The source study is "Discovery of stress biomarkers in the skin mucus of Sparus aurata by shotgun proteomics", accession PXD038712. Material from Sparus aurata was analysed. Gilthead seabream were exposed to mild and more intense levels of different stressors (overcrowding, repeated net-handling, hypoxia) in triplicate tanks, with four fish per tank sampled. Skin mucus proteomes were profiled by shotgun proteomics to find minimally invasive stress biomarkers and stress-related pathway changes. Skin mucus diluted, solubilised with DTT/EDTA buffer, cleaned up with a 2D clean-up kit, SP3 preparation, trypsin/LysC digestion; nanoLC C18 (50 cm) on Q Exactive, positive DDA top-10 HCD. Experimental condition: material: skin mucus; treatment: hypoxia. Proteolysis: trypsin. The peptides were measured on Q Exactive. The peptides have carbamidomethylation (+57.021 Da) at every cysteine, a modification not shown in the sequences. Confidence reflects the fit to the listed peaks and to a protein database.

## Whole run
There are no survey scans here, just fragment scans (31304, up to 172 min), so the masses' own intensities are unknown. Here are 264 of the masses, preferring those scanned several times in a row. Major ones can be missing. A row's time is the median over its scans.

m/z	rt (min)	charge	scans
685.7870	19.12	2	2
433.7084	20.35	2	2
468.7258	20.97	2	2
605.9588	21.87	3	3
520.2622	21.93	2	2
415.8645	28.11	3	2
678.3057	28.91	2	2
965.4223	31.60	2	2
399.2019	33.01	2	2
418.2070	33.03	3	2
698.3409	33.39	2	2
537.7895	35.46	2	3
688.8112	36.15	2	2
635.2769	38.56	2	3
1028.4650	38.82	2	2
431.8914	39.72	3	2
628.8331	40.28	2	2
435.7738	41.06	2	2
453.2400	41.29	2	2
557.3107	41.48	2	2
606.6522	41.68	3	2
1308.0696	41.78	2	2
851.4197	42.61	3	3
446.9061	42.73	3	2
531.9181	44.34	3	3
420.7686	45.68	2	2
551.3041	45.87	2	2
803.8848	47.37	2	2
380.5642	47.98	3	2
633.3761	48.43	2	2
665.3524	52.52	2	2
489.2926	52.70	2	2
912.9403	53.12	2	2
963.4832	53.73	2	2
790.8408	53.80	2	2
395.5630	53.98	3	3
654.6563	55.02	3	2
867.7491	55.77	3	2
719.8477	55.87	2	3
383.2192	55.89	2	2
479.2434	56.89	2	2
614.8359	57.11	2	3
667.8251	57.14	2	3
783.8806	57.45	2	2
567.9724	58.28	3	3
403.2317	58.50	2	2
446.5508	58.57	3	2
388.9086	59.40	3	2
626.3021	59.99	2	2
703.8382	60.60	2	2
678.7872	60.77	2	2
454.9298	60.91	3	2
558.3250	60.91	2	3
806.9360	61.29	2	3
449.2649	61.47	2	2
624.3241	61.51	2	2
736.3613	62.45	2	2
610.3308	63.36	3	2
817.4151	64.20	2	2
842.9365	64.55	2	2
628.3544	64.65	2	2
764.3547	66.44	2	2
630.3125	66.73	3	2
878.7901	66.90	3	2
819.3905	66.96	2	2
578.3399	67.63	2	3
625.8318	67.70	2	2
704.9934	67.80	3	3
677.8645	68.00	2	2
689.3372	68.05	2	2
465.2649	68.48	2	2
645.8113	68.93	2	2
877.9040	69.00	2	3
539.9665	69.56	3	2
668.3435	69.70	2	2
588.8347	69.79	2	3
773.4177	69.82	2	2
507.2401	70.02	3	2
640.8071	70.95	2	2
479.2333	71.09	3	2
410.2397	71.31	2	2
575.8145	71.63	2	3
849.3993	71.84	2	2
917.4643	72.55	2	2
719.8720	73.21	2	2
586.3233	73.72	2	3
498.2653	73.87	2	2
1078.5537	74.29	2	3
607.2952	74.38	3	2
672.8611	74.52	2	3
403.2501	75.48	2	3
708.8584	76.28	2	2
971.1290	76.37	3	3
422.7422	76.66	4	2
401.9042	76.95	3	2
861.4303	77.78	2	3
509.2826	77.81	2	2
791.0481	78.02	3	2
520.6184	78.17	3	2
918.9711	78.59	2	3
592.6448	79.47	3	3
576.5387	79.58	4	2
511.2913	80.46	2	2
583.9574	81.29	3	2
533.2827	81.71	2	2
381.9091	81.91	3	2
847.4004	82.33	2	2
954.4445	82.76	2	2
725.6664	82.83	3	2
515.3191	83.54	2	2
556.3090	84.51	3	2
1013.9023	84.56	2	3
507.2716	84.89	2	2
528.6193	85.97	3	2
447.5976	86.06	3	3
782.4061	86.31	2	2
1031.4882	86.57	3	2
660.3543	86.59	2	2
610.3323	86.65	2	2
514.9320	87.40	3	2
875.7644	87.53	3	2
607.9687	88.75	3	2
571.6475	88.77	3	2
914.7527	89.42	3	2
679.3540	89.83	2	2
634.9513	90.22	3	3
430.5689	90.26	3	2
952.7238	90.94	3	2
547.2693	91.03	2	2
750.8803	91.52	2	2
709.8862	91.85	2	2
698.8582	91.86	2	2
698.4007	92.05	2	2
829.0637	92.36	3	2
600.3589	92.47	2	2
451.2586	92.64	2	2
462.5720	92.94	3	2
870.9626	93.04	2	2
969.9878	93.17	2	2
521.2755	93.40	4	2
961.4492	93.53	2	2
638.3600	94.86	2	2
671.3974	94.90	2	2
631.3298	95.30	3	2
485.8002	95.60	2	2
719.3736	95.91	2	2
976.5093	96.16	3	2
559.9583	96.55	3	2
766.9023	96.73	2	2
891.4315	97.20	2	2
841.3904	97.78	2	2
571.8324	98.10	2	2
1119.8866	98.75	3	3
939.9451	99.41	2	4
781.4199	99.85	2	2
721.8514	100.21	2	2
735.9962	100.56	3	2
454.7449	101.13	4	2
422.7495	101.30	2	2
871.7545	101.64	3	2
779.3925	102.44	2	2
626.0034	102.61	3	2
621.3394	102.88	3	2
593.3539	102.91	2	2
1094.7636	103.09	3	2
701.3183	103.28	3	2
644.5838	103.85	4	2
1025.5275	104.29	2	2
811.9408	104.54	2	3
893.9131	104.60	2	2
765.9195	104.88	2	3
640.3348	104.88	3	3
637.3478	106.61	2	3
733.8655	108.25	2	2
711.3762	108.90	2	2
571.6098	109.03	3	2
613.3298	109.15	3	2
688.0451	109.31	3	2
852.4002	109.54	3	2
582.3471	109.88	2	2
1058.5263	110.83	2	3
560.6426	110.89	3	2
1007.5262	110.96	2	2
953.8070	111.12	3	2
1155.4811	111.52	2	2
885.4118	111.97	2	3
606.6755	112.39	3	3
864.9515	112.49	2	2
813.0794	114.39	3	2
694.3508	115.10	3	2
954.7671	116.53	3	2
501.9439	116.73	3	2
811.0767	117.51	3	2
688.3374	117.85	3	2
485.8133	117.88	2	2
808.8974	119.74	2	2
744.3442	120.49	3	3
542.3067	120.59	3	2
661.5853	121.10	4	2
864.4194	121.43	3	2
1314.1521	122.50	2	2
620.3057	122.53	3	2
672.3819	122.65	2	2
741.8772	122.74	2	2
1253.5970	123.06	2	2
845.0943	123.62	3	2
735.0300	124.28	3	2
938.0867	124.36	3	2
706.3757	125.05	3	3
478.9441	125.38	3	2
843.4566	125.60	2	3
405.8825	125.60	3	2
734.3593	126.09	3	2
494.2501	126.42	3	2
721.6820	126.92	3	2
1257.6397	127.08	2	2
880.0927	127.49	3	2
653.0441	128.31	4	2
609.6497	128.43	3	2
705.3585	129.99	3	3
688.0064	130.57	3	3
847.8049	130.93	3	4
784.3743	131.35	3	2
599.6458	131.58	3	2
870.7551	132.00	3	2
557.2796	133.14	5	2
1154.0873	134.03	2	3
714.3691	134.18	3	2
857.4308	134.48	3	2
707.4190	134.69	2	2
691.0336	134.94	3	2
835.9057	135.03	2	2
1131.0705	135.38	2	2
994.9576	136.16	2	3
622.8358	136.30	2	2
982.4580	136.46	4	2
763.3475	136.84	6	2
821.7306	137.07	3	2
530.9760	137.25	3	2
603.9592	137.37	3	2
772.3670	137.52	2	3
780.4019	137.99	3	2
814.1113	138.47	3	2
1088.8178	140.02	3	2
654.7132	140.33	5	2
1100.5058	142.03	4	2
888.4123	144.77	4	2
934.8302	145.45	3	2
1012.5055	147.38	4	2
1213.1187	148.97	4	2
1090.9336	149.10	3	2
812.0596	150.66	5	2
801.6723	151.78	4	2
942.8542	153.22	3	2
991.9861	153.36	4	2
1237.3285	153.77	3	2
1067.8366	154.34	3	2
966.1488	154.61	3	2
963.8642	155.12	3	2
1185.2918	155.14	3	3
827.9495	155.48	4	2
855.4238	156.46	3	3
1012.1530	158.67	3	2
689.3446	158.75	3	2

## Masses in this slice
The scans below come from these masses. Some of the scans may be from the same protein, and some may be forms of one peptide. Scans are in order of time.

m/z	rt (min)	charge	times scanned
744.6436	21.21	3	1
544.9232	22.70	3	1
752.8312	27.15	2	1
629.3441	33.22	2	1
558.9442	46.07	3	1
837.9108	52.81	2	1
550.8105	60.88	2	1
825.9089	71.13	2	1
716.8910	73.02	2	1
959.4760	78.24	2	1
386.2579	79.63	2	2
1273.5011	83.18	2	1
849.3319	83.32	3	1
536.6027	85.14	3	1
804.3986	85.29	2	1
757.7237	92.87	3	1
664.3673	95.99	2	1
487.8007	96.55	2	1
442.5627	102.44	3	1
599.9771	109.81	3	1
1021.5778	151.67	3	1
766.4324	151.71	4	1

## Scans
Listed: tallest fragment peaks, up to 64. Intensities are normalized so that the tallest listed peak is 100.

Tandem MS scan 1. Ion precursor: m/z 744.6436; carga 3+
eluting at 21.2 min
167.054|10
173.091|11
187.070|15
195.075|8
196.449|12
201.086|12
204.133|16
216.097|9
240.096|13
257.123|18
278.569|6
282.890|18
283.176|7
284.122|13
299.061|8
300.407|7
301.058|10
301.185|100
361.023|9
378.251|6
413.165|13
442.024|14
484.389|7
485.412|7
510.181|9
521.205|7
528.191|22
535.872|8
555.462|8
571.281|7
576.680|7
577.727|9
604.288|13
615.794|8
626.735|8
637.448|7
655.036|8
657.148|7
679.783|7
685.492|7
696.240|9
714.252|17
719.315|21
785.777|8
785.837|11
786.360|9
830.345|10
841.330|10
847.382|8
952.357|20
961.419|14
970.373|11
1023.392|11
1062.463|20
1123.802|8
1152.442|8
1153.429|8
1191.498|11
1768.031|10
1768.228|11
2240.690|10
Assignments: y3 301.185; int(PADED) 528.191; y7 719.315; b9-H2O 952.357; y10 1062.463; b2 257.123; y2 204.133; int(AD) 187.070; y9 961.419; int(PAD) 284.122; y6 604.288; int(PADE) 413.165; b2-NH3 240.096; int(EA) 201.086; y11 1191.498; int(EA-CO) 173.091; b10-H2O 1023.392; b9 970.373; y8-NH3 830.345; b8 841.330; int(TN) 216.097; y8 847.382; b11-NH3 1153.429; b11-H2O 1152.442; y3-H2O 283.176
Proposed peptide: QQPADEDGEAETNQDSSEPGK
Reliability: very high
Other candidates: -

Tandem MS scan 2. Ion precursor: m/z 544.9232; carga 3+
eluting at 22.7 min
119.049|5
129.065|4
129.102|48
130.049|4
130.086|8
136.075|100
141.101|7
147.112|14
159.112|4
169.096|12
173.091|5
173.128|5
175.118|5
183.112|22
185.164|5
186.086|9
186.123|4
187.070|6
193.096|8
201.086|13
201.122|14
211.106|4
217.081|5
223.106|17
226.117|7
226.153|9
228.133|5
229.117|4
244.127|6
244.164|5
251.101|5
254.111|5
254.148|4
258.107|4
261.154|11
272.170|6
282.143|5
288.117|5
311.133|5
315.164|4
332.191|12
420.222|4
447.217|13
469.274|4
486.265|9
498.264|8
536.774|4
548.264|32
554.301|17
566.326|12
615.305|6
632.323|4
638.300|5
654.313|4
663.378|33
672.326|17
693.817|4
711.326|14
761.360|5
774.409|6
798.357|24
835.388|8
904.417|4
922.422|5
Assignments: imm. Y 136.075; y1-H2O 129.102; y5 548.264; y7 798.357; b7 672.326; int(YS-CO) 223.106; y1 147.112; y6 711.326; int(AE) 201.086; y4 447.217; y3 332.191; y2 261.154; int(GQ) 186.086; b5 486.265; y1-NH3 130.086; b8 835.388; int(EG) 187.070; b6 615.305; y2-NH3 244.127; int(AE-CO) 173.091; int(TDA) 288.117; int(YS) 251.101; b9 922.422; int(TD) 217.081; b9-H2O 904.417; y3-NH3 315.164; int(AEG) 258.107; b7-H2O 654.313
Proposed peptide: KTGQAEGYSYTDANK
Reliability: very high
Other candidates: -

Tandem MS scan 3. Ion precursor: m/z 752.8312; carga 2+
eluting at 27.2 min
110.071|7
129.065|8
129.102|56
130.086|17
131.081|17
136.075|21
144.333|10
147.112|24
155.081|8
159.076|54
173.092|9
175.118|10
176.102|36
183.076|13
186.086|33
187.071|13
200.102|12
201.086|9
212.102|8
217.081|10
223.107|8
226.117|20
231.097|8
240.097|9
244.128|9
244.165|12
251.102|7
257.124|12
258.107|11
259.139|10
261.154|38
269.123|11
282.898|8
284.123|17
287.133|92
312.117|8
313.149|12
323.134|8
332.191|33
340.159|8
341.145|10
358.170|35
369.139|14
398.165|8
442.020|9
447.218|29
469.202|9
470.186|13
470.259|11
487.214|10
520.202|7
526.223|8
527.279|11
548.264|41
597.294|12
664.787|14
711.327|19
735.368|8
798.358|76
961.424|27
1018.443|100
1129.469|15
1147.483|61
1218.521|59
Relative to scan 2, the neutral mass is about 128.10 Da lighter. The peaks in common include that scan's y1, y2, y3, y4, y5, y6 and y7. Shifted by that mass: that scan's b5 to 358.170 (b4 here), b6 to 487.214 (b5 here).
Assignments: y9 1018.443; b3 287.133; y7 798.358; y10 1147.483; y11 1218.521; y1-H2O 129.102; b2 159.076; y5 548.264; y2 261.154; b4 358.170; y3 332.191; int(GQ) 186.086; y4 447.218; y8 961.424; y1 147.112; imm. Y 136.075; y6 711.327; a2 131.081; y1-NH3 130.086; y10-H2O 1129.469; y12-H2O^2 664.787; b5-NH3 470.186; int(EG) 187.071; int(AE-H2O) 183.076; int(GQA) 257.124; int(QA) 200.102; int(AEG) 258.107; b3-H2O 269.123; int(TD) 217.081; b4-NH3 341.145; b5 487.214; a3 259.139; y2-NH3 244.128; int(AE-CO) 173.092; int(AEG-H2O) 240.097; b5-H2O 469.202; int(AE) 201.086; b4-H2O 340.159; b6-H2O 526.223; int(YS-CO) 223.107; int(YS) 251.102
Proposed peptide: TGQAEGYSYTDANK
Reliability: very high
Other candidates: -

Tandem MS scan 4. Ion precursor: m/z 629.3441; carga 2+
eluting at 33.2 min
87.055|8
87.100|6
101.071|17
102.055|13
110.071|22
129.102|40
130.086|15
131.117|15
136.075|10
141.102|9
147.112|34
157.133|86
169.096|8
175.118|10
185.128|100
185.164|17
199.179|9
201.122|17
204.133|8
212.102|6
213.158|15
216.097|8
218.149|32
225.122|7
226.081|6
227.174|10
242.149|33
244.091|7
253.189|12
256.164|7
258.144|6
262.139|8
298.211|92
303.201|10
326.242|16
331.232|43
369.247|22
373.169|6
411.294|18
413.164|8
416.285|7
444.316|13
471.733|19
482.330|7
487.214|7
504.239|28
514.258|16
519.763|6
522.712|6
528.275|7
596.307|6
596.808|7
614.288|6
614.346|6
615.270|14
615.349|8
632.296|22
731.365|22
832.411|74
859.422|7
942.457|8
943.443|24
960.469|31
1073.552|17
Assignments: b2 185.128; b3 298.211; a2 157.133; y7 832.411; y1-H2O 129.102; y1 147.112; int(IQ) 242.149; y8 960.469; y4 504.239; y8-NH3 943.443; y6 731.365; y5 632.296; y8-H2O^2 471.733; y9 1073.552; imm. Q 101.071; int(TV) 201.122; y1-NH3 130.086; y5-NH3 615.270; int(II) 227.174; int(II-CO) 199.179; y2 262.139; y8-H2O 942.457; int(QD-CO) 216.097; imm. N 87.055; int(QD) 244.091; y9-H2O^2 528.275; y4-NH3 487.214; y3-NH3 373.169; y5-H2O 614.288
Proposed peptide: AIIQTVQNQDK
Reliability: very high
Other candidates: -

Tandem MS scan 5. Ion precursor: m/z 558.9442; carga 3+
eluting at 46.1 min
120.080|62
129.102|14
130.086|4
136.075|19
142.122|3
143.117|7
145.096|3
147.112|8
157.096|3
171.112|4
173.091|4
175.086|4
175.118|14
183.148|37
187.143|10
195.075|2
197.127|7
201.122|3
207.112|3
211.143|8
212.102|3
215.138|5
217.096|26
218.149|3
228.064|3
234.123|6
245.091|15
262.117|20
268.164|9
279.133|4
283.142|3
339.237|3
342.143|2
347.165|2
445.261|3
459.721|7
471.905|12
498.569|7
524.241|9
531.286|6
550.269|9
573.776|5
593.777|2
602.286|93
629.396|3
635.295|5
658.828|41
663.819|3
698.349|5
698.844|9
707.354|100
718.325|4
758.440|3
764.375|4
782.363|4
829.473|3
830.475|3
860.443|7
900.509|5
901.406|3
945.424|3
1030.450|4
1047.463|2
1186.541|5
Assignments: y12^2 707.354; y10^2 602.286; imm. F 120.080; y11^2 658.828; int(PI-CO) 183.148; b2 262.117; b2-NH3 245.091; y1 175.118; int(GV-CO) 129.102; y12^3 471.905; int(PIG) 268.164; y12-NH3^2 698.844; y8^2 524.241; int(PI) 211.143; int(IG-CO) 143.117; y7^2 459.721; a2 234.123; y12-H2O^2 698.349; y9^2 573.776; y10-NH3 1186.541; y13^2 764.375; y8-NH3 1030.450; int(IG) 171.112; int(GV) 157.096; y7-NH3 901.406; y3 445.261; int(NP) 212.102; b3-NH3 342.143; y10-NH3^2 593.777
Proposed peptide: FNPIGVENTEENRR
Reliability: very high
Other candidates: -

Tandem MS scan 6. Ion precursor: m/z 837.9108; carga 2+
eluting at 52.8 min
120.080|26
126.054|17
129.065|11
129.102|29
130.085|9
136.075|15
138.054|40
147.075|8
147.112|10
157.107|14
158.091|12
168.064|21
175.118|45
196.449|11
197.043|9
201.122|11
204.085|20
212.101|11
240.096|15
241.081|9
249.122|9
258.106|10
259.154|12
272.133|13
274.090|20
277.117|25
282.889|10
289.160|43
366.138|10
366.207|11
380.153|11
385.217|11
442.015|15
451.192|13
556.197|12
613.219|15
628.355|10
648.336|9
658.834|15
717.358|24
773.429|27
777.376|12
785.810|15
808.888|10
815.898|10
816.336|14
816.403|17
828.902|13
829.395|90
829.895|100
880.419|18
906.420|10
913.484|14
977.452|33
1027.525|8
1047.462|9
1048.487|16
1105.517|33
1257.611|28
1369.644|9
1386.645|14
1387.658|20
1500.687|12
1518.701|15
Assignments: p-NH3^2 M+1 829.895; p-NH3^2 829.395; y1 175.118; y2 289.160; b11 1257.611; imm. F 120.080; b12 M+1 1387.658; y13 1518.701; y1-H2O 157.107; b12 1386.645; b8 913.484; p-H2O^2 828.902; y2-NH3 272.133; y1-NH3 158.091; b13 1500.687; b5 628.355; y9 1047.462; b12-NH3 1369.644; b9 1027.525
Proposed peptide: RFNPIGVENTEENR
Reliability: very high
Other candidates: -

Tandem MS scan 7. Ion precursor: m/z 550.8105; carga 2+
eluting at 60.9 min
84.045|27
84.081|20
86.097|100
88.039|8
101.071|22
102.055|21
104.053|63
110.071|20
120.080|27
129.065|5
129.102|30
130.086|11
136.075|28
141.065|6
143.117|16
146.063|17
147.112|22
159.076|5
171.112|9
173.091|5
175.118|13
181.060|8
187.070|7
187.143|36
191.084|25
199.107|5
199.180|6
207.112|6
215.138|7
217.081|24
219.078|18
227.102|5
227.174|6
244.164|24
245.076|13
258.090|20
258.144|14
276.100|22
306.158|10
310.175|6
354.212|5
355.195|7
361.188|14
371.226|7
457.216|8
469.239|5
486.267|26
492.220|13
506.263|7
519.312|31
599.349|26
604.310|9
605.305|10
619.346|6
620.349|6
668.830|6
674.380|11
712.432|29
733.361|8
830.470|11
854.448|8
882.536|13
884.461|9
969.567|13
Assignments: imm. L/I 86.097; imm. M 104.053; y1-H2O 129.102; y7 712.432; imm. Q-NH3 84.045; y2 244.164; y1 147.112; b2 276.100; a1 101.071; imm. K-NH3 84.081; b2-H2O 258.090; a3 361.188; y1-NH3 130.086
Proposed peptide: QM[Oxidation]IAANVLPK
Reliability: low
Other candidates: -

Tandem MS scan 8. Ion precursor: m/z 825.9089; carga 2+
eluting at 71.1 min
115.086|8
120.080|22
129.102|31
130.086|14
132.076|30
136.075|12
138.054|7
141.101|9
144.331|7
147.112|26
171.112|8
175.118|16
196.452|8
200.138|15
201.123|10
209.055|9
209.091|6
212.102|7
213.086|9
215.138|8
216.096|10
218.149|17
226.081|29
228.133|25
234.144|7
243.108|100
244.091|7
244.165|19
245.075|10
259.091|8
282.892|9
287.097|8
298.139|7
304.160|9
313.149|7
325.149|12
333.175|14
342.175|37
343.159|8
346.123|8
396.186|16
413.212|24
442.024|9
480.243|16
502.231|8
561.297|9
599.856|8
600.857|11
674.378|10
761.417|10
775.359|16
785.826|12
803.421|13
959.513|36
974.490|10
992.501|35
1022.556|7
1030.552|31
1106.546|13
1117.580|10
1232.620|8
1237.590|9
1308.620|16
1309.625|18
Assignments: y9 959.513; y10 1030.552; imm. F 120.080; y1 175.118; y7 803.421; y11 1117.580; y6 674.378; y5 561.297; y2 304.160
Proposed peptide: FGTNNSAGVEISAVER
Reliability: very high
Other candidates: -

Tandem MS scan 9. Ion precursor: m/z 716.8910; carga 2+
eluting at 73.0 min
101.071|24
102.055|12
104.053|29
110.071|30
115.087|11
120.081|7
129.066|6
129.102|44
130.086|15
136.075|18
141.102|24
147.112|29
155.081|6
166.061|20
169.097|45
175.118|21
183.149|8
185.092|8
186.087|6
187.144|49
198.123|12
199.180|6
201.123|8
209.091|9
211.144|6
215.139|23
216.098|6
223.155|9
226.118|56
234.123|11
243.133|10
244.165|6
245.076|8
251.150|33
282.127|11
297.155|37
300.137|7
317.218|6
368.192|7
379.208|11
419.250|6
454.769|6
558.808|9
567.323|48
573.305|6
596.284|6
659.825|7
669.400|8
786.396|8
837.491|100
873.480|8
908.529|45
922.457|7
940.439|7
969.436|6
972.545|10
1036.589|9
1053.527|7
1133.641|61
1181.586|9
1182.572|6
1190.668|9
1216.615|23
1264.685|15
Assignments: y9 837.491; y12 1133.641; int(PQ) 226.118; y12^2 567.323; b2 169.097; y10 908.529; int(PQA) 297.155; imm. M 104.053; imm. Q 101.071; a2 141.102; y1 175.118; y13 1264.685; int(PQ-CO) 198.123; b3-H2O 282.127; y11 1036.589; y12-NH3^2 558.808; y7 669.400; int(QAPA) 368.192; b3 300.137; int(GP) 155.081; y9^2 419.250; int(AG) 129.066; b6 596.284; y10^2 454.769
Proposed peptide: APMPQAPAGLAGPVR
Reliability: very high
Other candidates: -

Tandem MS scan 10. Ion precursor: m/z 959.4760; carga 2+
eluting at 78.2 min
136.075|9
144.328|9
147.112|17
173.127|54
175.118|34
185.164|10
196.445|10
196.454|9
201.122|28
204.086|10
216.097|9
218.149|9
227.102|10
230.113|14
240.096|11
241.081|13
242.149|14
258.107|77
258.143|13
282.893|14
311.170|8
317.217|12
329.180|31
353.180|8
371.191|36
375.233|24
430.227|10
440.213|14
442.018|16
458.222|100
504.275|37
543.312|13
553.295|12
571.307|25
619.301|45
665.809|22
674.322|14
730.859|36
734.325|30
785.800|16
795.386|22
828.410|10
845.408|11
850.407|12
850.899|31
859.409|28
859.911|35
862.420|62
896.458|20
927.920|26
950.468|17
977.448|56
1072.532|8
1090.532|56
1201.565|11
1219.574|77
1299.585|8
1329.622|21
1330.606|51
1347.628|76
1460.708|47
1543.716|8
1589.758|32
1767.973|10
Assignments: b4 458.222; int(QE) 258.107; y10 1219.574; y11 1347.628; y7 862.420; y9 1090.532; y8 977.448; a2 173.127; y11-NH3 1330.606; y12 1460.708; y5 619.301; y4 504.275; y12^2 730.859; int(LQE) 371.191; y14^2 M+1 859.911; y1 175.118; y13 1589.758; y14-NH3^2 850.899; b3 329.180; y6 734.325; y14^2 859.409; b2 201.122; b5 571.307; y3 375.233; y13^2 795.386; y11-NH3^2 665.809; y11-H2O 1329.622; p-H2O^2 950.468; int(QE-CO) 230.113; int(LQ) 242.149; b4-H2O 440.213; y11^2 674.322; a5 543.312; y14-H2O^2 850.407; b5-H2O 553.295; y10-H2O 1201.565; int(QE-H2O) 240.096; a4 430.227; b7 828.410; int(LQE-H2O) 353.180; b13 1543.716; y9-H2O 1072.532; b3-H2O 311.170
Proposed peptide: SLQEIQELDKDDESLR
Reliability: very high
Other candidates: -

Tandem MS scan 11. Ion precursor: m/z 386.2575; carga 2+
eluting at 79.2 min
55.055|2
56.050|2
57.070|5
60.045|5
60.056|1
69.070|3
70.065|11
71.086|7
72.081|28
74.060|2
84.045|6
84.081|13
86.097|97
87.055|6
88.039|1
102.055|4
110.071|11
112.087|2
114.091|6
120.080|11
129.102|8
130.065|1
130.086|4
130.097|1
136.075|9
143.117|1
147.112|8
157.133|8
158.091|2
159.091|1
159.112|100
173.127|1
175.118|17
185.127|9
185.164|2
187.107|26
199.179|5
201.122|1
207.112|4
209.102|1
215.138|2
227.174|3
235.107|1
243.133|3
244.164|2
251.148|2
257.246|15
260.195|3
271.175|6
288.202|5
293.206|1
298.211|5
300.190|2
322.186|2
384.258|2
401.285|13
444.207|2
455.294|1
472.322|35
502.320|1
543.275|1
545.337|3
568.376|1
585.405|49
Assignments: a2 159.112; imm. L/I 86.097; y5 585.405; y4 472.322; imm. V 72.081; b2 187.107; y1 175.118; y3 401.285; int(IA) 185.127; int(IA-CO) 157.133; y2-NH3 271.175; a1 60.045; int(LL-CO) 199.179; y2 288.202; int(IAL) 298.211; int(LL) 227.174; y1-NH3 158.091; y3-NH3 384.258; b3 300.190; imm. R-NH3 112.087; y5-NH3 568.376; y5^2 293.206; y4-NH3 455.294
Proposed peptide: SVIALLR
Reliability: very high
Other candidates: -

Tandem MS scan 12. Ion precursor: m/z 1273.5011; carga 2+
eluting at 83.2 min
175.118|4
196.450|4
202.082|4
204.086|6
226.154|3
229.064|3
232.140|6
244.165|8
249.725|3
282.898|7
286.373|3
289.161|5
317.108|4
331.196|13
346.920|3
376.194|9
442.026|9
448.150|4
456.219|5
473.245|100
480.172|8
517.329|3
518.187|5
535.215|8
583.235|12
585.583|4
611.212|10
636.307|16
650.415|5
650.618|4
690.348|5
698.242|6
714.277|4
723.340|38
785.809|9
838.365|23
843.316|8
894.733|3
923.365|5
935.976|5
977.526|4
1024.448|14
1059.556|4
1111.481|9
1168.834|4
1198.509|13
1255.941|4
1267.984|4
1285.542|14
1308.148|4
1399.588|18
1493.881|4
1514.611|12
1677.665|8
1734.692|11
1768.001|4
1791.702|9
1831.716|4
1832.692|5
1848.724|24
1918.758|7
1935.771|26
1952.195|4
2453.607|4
Assignments: y5 473.245; y7 723.340; y19 1935.771; y18 1848.724; y8 838.365; y13 1399.588; y6 636.307; y12 1285.542; y9 1024.448; y11 1198.509; y14 1514.611; y16 1734.692; b5 611.212; y10 1111.481; y17 1791.702; y4 376.194; y15 1677.665; b4 480.172; y19-NH3 1918.758; y2 232.140; b6 698.242; y3 289.161; y5-NH3 456.219; int(SDNM) 448.150; y18-NH3 1831.716; int(SDN) 317.108; y1 175.118; int(NS) 202.082
Proposed peptide: YSDNMSGGGYDNSSSWDSYPSGGR
Reliability: high
Other candidates: -

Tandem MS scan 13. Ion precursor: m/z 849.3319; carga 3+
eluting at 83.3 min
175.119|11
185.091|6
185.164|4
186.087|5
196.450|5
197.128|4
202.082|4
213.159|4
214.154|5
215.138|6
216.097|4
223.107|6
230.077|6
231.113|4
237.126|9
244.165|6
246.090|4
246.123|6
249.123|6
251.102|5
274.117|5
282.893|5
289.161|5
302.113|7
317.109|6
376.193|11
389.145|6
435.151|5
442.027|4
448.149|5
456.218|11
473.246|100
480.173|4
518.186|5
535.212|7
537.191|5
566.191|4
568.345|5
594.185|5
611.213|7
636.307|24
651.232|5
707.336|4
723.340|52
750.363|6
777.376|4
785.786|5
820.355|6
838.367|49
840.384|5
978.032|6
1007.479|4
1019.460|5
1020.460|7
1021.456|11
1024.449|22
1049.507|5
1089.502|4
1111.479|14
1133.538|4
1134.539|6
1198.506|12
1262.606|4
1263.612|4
The same neutral mass as scan 12, at another charge and at about the same time. Recurring here: that scan's y4, y5, y6, y7, y8, y9, y10 and y11.
Assignments: y5 473.246; y7 723.340; y8 838.367; y6 636.307; y9 1024.449; y10 1111.479; y11 1198.506; y1 175.119; y4 376.193; y5-NH3 456.218; y5^2 237.126; int(WD) 302.113; b5 611.213; int(PS) 185.091; int(SDN) 317.109; int(DN) 230.077; a2 223.107; int(SW-CO) 246.123; y8-H2O 820.355; int(SWD) 389.145; int(SW) 274.117; y3 289.161; int(SDNM) 448.149; b2 251.102; b5-NH3 594.185; int(NS) 202.082; b4 480.173; int(NM) 246.090
Proposed peptide: YSDNMSGGGYDNSSSWDSYPSGGR
Reliability: very high
Other candidates: -

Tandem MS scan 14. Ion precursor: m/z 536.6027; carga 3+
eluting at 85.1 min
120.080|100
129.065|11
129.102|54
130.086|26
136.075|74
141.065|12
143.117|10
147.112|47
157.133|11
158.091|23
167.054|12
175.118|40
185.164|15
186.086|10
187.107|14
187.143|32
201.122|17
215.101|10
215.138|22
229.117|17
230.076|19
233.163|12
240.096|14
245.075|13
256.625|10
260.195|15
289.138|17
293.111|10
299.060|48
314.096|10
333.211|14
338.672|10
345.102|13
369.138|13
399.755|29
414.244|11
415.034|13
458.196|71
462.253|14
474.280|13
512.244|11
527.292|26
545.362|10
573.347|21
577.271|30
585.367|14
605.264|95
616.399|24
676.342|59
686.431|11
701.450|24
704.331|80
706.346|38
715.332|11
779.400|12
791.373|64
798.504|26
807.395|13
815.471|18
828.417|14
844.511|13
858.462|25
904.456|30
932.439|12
Assignments: imm. F 120.080; b5 605.264; b6 704.331; b4 458.196; y7 791.373; y6 676.342; y1-H2O 129.102; y1 147.112; y8 904.456; a5 577.271; y1-NH3 130.086; y3 333.211; y4 462.253; b8 932.439
Proposed peptide: GREDFVLDVDESVK
Reliability: very high
Other candidates: -

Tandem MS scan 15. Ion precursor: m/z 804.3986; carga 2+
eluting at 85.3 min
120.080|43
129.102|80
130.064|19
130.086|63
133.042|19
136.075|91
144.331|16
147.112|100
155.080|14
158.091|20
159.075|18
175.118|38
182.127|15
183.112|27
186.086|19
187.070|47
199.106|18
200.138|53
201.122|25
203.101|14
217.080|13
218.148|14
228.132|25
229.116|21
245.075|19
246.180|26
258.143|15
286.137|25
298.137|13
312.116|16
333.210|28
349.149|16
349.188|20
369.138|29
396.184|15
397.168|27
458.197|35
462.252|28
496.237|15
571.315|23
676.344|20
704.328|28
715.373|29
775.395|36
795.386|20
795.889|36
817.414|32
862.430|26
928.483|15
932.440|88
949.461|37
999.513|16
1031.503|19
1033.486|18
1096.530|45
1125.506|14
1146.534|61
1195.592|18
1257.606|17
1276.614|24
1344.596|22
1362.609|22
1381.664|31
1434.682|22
Same neutral mass as scan 14, in a different charge state and at about the same time. Shared peaks include scan 14's b4, b6, b8, y1, y3, y4 and y6.
Assignments: y1 147.112; b8 932.440; y1-H2O 129.102; y1-NH3 130.086; b10 1146.534; imm. F 120.080; p-H2O^2 M+1 795.889; b4 458.197; b7 817.414; y4 462.252; y3 333.210; b6 704.328; y2 246.180; b12 1362.609; b12-H2O 1344.596; p-H2O^2 795.386; y6 676.344; b9 1031.503
Proposed peptide: GREDFVLDVDESVK
Reliability: very high
Other candidates: -

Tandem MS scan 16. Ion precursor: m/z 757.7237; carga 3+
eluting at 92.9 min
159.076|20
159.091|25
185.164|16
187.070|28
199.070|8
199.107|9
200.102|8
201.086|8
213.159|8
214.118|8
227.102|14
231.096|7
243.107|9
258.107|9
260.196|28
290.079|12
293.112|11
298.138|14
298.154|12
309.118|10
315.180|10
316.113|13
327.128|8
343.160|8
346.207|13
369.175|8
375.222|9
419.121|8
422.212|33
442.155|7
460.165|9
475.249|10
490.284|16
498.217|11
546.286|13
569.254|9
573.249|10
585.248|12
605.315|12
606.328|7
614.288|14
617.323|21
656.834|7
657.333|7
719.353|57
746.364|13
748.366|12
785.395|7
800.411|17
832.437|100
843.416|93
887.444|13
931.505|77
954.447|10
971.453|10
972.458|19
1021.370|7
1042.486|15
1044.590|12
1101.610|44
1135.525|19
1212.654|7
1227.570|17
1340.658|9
Assignments: y7 832.437; y8 931.505; y6 719.353; y10 1101.610; y2 260.196; imm. W 159.091; b11 1227.570; y4 490.284; int(LV-CO) 185.164; b9 1042.486; b11^2 614.288; y5 605.315; y9 1044.590; b2-NH3 298.154; b8 971.453; b2 315.180; b12 1340.658; int(NQ) 243.107; int(QE) 258.107; int(NDTE) 460.165; int(LV) 213.159; int(VEN) 343.160; int(AQ) 200.102; b5 657.333; y11-H2O^2 606.328; b6 785.395; int(TE) 231.096
Proposed peptide: WKVENQEGAQGLVINDTELK
Reliability: very high
Other candidates: -
Apparently also in the isolation window: DAETSVECEIYEPEAAEAQK (3+, m/z 757.00): b2 187.070; b3 316.113; y3 346.207; y4 475.249; y5 546.286; y6 617.323; y7 746.364; y8 843.416; y9 972.458; b9 1021.370; y10 1135.525

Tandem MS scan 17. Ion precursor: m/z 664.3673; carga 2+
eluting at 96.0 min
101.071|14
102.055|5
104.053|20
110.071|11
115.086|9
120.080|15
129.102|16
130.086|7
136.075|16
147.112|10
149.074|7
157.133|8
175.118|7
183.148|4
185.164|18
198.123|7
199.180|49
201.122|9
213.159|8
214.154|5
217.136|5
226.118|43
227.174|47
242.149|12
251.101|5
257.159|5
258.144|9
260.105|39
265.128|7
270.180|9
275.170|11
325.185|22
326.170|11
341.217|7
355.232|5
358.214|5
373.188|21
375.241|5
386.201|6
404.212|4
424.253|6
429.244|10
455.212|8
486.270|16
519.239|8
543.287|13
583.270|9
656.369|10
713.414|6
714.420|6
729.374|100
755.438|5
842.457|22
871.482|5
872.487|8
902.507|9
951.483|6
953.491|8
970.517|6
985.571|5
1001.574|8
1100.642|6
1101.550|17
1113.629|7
Assignments: y6 729.374; a2 199.180; b2 227.174; int(MQ) 260.105; y7 842.457; int(LMQ) 373.188; imm. M 104.053; y9 1101.550; y1-H2O 129.102; b4 486.270; imm. Q 101.071; int(QI) 242.149; y2 275.170; int(PLD) 326.170; y1 147.112; int(PLDEQ) 583.270; y2-NH3 258.144; y8-NH3 953.491; y4 519.239; int(PLDE) 455.212; y1-NH3 130.086; y8 970.517; y3-H2O 386.201; b3 358.214; int(QI-CO) 214.154; imm. E 102.055; y2-H2O 257.159; y3 404.212
Proposed peptide: ILMQIPLDEQK
Reliability: very high
Other candidates: -
Apparently also in the isolation window: VLGAISAPDLIQK (2+, m/z 662.90): b2 213.159; b3 270.180; b4 341.217; y6 713.414; y8 871.482

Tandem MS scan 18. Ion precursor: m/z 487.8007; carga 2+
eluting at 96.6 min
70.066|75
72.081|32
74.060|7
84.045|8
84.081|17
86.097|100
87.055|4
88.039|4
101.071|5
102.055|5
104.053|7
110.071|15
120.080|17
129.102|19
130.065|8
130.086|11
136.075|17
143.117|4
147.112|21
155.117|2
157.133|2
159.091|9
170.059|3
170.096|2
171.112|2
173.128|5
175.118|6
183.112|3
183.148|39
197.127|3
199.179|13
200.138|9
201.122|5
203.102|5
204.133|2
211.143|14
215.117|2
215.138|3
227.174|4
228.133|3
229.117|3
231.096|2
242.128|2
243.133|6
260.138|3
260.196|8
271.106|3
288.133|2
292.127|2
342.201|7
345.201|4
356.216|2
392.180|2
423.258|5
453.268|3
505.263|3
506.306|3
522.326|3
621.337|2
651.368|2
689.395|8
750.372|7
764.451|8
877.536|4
Assignments: imm. L/I 86.097; imm. P 70.066; a2 183.148; imm. V 72.081; y1 147.112; y1-H2O 129.102; imm. Y 136.075; imm. K-NH3 84.081; b2 211.143; int(IL-CO) 199.179; y1-NH3 130.086; imm. E-H2O 84.045; y6 764.451; y2 260.196; int(LEV) 342.201; int(LE) 243.133; int(EV-CO) 201.122; y3 423.258; imm. E 102.055; int(IL) 227.174; y7 877.536; int(LE-CO) 215.138; int(LEVY) 505.263; b4 453.268; y4 522.326; int(EV) 229.117; y5 651.368; int(ILE) 356.216; int(EVY) 392.180
Proposed peptide: PILEVYLK
Reliability: very high
Other candidates: -

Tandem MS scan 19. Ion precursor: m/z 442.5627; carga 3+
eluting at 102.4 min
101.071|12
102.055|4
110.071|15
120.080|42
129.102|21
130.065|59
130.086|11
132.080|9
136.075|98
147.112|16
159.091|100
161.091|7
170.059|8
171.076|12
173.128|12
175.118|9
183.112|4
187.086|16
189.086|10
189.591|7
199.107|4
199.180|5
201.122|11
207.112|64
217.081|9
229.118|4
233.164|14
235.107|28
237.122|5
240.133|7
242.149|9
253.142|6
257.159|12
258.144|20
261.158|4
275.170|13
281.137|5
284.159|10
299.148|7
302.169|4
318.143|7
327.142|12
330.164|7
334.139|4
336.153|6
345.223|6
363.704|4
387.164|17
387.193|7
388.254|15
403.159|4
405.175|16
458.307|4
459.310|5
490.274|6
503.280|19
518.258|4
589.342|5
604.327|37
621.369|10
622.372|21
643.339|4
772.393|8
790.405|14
Assignments: imm. W 159.091; imm. Y 136.075; a2 207.112; y5 604.327; b2 235.107; y1-H2O 129.102; y2-NH3 258.144; y4 503.280; b4-H2O 405.175; y1 147.112; y3 388.254; y6 790.405; y2 275.170; y2-H2O 257.159; imm. Q 101.071; int(TS-H2O) 171.076; int(SI-CO) 173.128; y1-NH3 130.086; int(SI) 201.122; int(TS) 189.086; int(TSI-H2O) 284.159; int(TD) 217.081; int(LQ) 242.149; y6-H2O 772.393; y6-NH3^2 387.193; b3-H2O 318.143; int(TS-CO) 161.091; int(TDL) 330.164; b3 336.153; int(WTD) 403.159; int(SI-H2O) 183.112; int(DL) 229.118; b5-H2O 518.258; int(TSI) 302.169
Proposed peptide: AYTSIWTDLQK
Reliability: very high
Other candidates: -

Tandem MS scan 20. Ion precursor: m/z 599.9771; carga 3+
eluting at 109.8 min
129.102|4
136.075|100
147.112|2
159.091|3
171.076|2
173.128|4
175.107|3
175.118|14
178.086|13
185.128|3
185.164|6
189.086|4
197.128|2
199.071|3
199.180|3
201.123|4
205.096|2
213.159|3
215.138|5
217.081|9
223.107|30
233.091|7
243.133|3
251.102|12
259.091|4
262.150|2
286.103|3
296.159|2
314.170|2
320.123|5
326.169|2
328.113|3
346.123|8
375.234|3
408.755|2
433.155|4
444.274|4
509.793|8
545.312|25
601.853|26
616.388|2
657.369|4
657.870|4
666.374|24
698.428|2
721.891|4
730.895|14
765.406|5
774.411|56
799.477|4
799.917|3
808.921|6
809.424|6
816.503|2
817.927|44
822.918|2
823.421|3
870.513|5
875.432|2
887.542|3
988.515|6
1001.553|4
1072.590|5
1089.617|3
Assignments: imm. Y 136.075; y14^2 774.411; y15^2 817.927; a2 223.107; y11^2 601.853; y10^2 545.312; y12^2 666.374; y1 175.118; y13^2 730.895; b2 251.102; int(SE) 217.081; int(SEE) 346.123; y9^2 509.793; b2-H2O 233.091; y15-H2O^2 M+1 809.424; y15-H2O^2 808.921; int(EI-CO) 215.138; b3-H2O 320.123; y8-NH3 870.513; y10-NH3 1072.590; y14-H2O^2 765.406; y13-H2O^2 721.891; int(SE-CO) 189.086; int(TV-CO) 173.128; y7-NH3 799.477; y8^2 444.274; int(SSEE) 433.155; y12-H2O^2 M+1 657.870; int(EE) 259.091; y9-NH3 1001.553; y12-H2O^2 657.369; int(TV) 201.123; int(SEE-H2O) 328.113; int(EI) 243.133; y8 887.542; y10 1089.617; int(SE-H2O) 199.071; int(IA) 185.128; y7 816.503; y5 616.388; y6-NH3 698.428; y7^2 408.755; int(EIA-H2O) 296.159; int(EIA) 314.170
Proposed peptide: YSSEEIAMATVTALRR
Reliability: very high
Other candidates: -

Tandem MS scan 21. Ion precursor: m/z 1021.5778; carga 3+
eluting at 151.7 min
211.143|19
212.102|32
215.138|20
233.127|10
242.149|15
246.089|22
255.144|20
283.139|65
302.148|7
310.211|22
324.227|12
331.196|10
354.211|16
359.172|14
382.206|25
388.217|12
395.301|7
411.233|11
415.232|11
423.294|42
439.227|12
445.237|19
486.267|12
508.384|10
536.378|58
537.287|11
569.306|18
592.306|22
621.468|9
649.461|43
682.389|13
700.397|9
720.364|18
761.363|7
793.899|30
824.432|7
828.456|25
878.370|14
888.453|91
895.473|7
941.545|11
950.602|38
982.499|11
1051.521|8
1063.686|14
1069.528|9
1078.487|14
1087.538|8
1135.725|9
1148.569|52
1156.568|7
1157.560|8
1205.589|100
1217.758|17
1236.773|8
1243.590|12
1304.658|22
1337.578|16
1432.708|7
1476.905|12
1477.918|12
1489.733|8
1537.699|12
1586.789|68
Assignments: y13 1205.589; y10 888.453; y18 1586.789; int(QPG) 283.139; b5 536.378; y12 1148.569; b6 649.461; b4 423.294; b9 950.602; int(PGG) 212.102; y18^2 793.899; int(PGGAV) 382.206; y6 592.306; y14 1304.658; int(PLV) 310.211; int(TL) 215.138; y5 445.237; b2 211.143; y8 720.364; b12-H2O 1217.758; int(LQ) 242.149; b10 1063.686; int(FGGP) 359.172; int(PFGLA) 486.267; b14 M+1 1477.918; y4 388.217; int(PGGAVG) 439.227; b14 1476.905; b3 324.227; int(IPFG) 415.232; a5 508.384; y3 331.196; a6 621.468; y11 1051.521; y17 1489.733; y16 1432.708; a4 395.301; int(PFG) 302.148
Proposed peptide: LPLVIIPFGLATLQPGGAVGPYPAGAFGGPSK
Reliability: very high
Other candidates: -
Apparently also in the isolation window: LLDGEGGGSISSSSLSSSSLSSSSASTVTSTTK (3+, m/z 1022.16): y5 537.287; y8 824.432; y9 895.473; y10 982.499; y11 1069.528; y12 1156.568; y13 1243.590

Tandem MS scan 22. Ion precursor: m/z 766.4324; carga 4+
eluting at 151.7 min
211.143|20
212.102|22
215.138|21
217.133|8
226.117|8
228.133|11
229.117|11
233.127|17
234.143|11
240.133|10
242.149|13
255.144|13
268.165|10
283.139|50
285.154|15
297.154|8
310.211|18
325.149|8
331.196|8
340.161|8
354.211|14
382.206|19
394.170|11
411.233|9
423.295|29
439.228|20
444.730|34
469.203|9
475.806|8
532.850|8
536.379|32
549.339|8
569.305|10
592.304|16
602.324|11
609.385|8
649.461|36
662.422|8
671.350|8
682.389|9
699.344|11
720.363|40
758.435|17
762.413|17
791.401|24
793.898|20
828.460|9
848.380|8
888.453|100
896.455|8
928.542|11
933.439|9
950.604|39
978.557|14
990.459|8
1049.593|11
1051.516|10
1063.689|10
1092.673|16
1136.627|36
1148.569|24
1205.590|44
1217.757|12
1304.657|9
The same neutral mass as scan 21, in a different charge state and at about the same time. Shared peaks include that scan's y6, y8, y10, y11, y12, y13, y14 and y18^2.
Assignments: y10 888.453; int(QPG) 283.139; y13 1205.590; y8 720.363; b9 950.604; b6 649.461; y10^2 444.730; b5 536.379; b4 423.295; y12 1148.569; y9 791.401; int(PGG) 212.102; int(TL) 215.138; int(PGGAVG) 439.228; y18^2 793.898; b2 211.143; int(PGGAV) 382.206; int(PLV) 310.211; y6 592.304; int(GGAV) 285.154; int(LQ) 242.149; b12-H2O 1217.757; int(GAV) 228.133; y2 234.143; y11 1051.516; b10 1063.689; y14 1304.657; int(QP) 226.117; int(PAGA) 297.154; y3 331.196; int(QPGG) 340.161
Proposed peptide: LPLVIIPFGLATLQPGGAVGPYPAGAFGGPSK
Reliability: very high
Other candidates: -

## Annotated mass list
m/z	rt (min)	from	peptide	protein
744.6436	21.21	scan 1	QQPADEDGEAETNQDSSEPGK	SYAP1
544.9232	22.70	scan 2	KTGQAEGYSYTDANK	CYCS
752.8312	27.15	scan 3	TGQAEGYSYTDANK	CYCS
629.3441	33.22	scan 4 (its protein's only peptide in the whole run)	AIIQTVQNQDK	CHUK (rests on one peptide)
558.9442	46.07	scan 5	FNPIGVENTEENRR	ALDOC
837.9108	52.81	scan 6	RFNPIGVENTEENR	ALDOC
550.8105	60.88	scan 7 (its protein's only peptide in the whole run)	QM[Oxidation]IAANVLPK (uncertain)	DHX8, if the peptide is right (rests on one peptide)
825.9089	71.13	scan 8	FGTNNSAGVEISAVER	TBC1D23
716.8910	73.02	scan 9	APMPQAPAGLAGPVR	SNRPB
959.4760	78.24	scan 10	SLQEIQELDKDDESLR	ARHGDIA
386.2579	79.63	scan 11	SVIALLR	RPEL1
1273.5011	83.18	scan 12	YSDNMSGGGYDNSSSWDSYPSGGR	HNRNPK
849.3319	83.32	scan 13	YSDNMSGGGYDNSSSWDSYPSGGR	HNRNPK
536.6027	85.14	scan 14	GREDFVLDVDESVK	spint1a
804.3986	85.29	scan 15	GREDFVLDVDESVK	spint1a
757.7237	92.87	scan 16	WKVENQEGAQGLVINDTELK	CAP1
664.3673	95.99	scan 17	ILMQIPLDEQK	spint1a
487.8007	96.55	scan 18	PILEVYLK	rpz
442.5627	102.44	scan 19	AYTSIWTDLQK	CAP1
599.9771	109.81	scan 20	YSSEEIAMATVTALRR	ALDOC
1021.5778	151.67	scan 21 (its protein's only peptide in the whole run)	LPLVIIPFGLATLQPGGAVGPYPAGAFGGPSK	Arrestin C-terminal-like domain-containing protein (A0A671Y5A4) (rests on one peptide)
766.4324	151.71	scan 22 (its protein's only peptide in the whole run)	LPLVIIPFGLATLQPGGAVGPYPAGAFGGPSK	Arrestin C-terminal-like domain-containing protein (A0A671Y5A4) (rests on one peptide)

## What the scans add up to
- Scans 2 and 3: 2 peptides of Cytochrome c, somatic (CYCS, A0A2D1CH23). These scans cover residues 41-55 of its 105 residues.
- Scans 5, 6 and 20: 3 peptides of Fructose-bisphosphate aldolase (ALDOC, A0A671WRF5). These scans cover residues 104-118 and 305-320 of its 424 residues.
- Scans 14, 15 and 17: 2 peptides of Serine peptidase inhibitor, Kunitz type 1 a (spint1a, A0A671XD07). These scans cover residues 40-53 and 360-370 of its 509 residues.
- Scans 16 and 19: 2 peptides of Adenylyl cyclase-associated protein (CAP1, A0A671U7N5). These scans cover residues 185-195 and 331-350 of its 477 residues.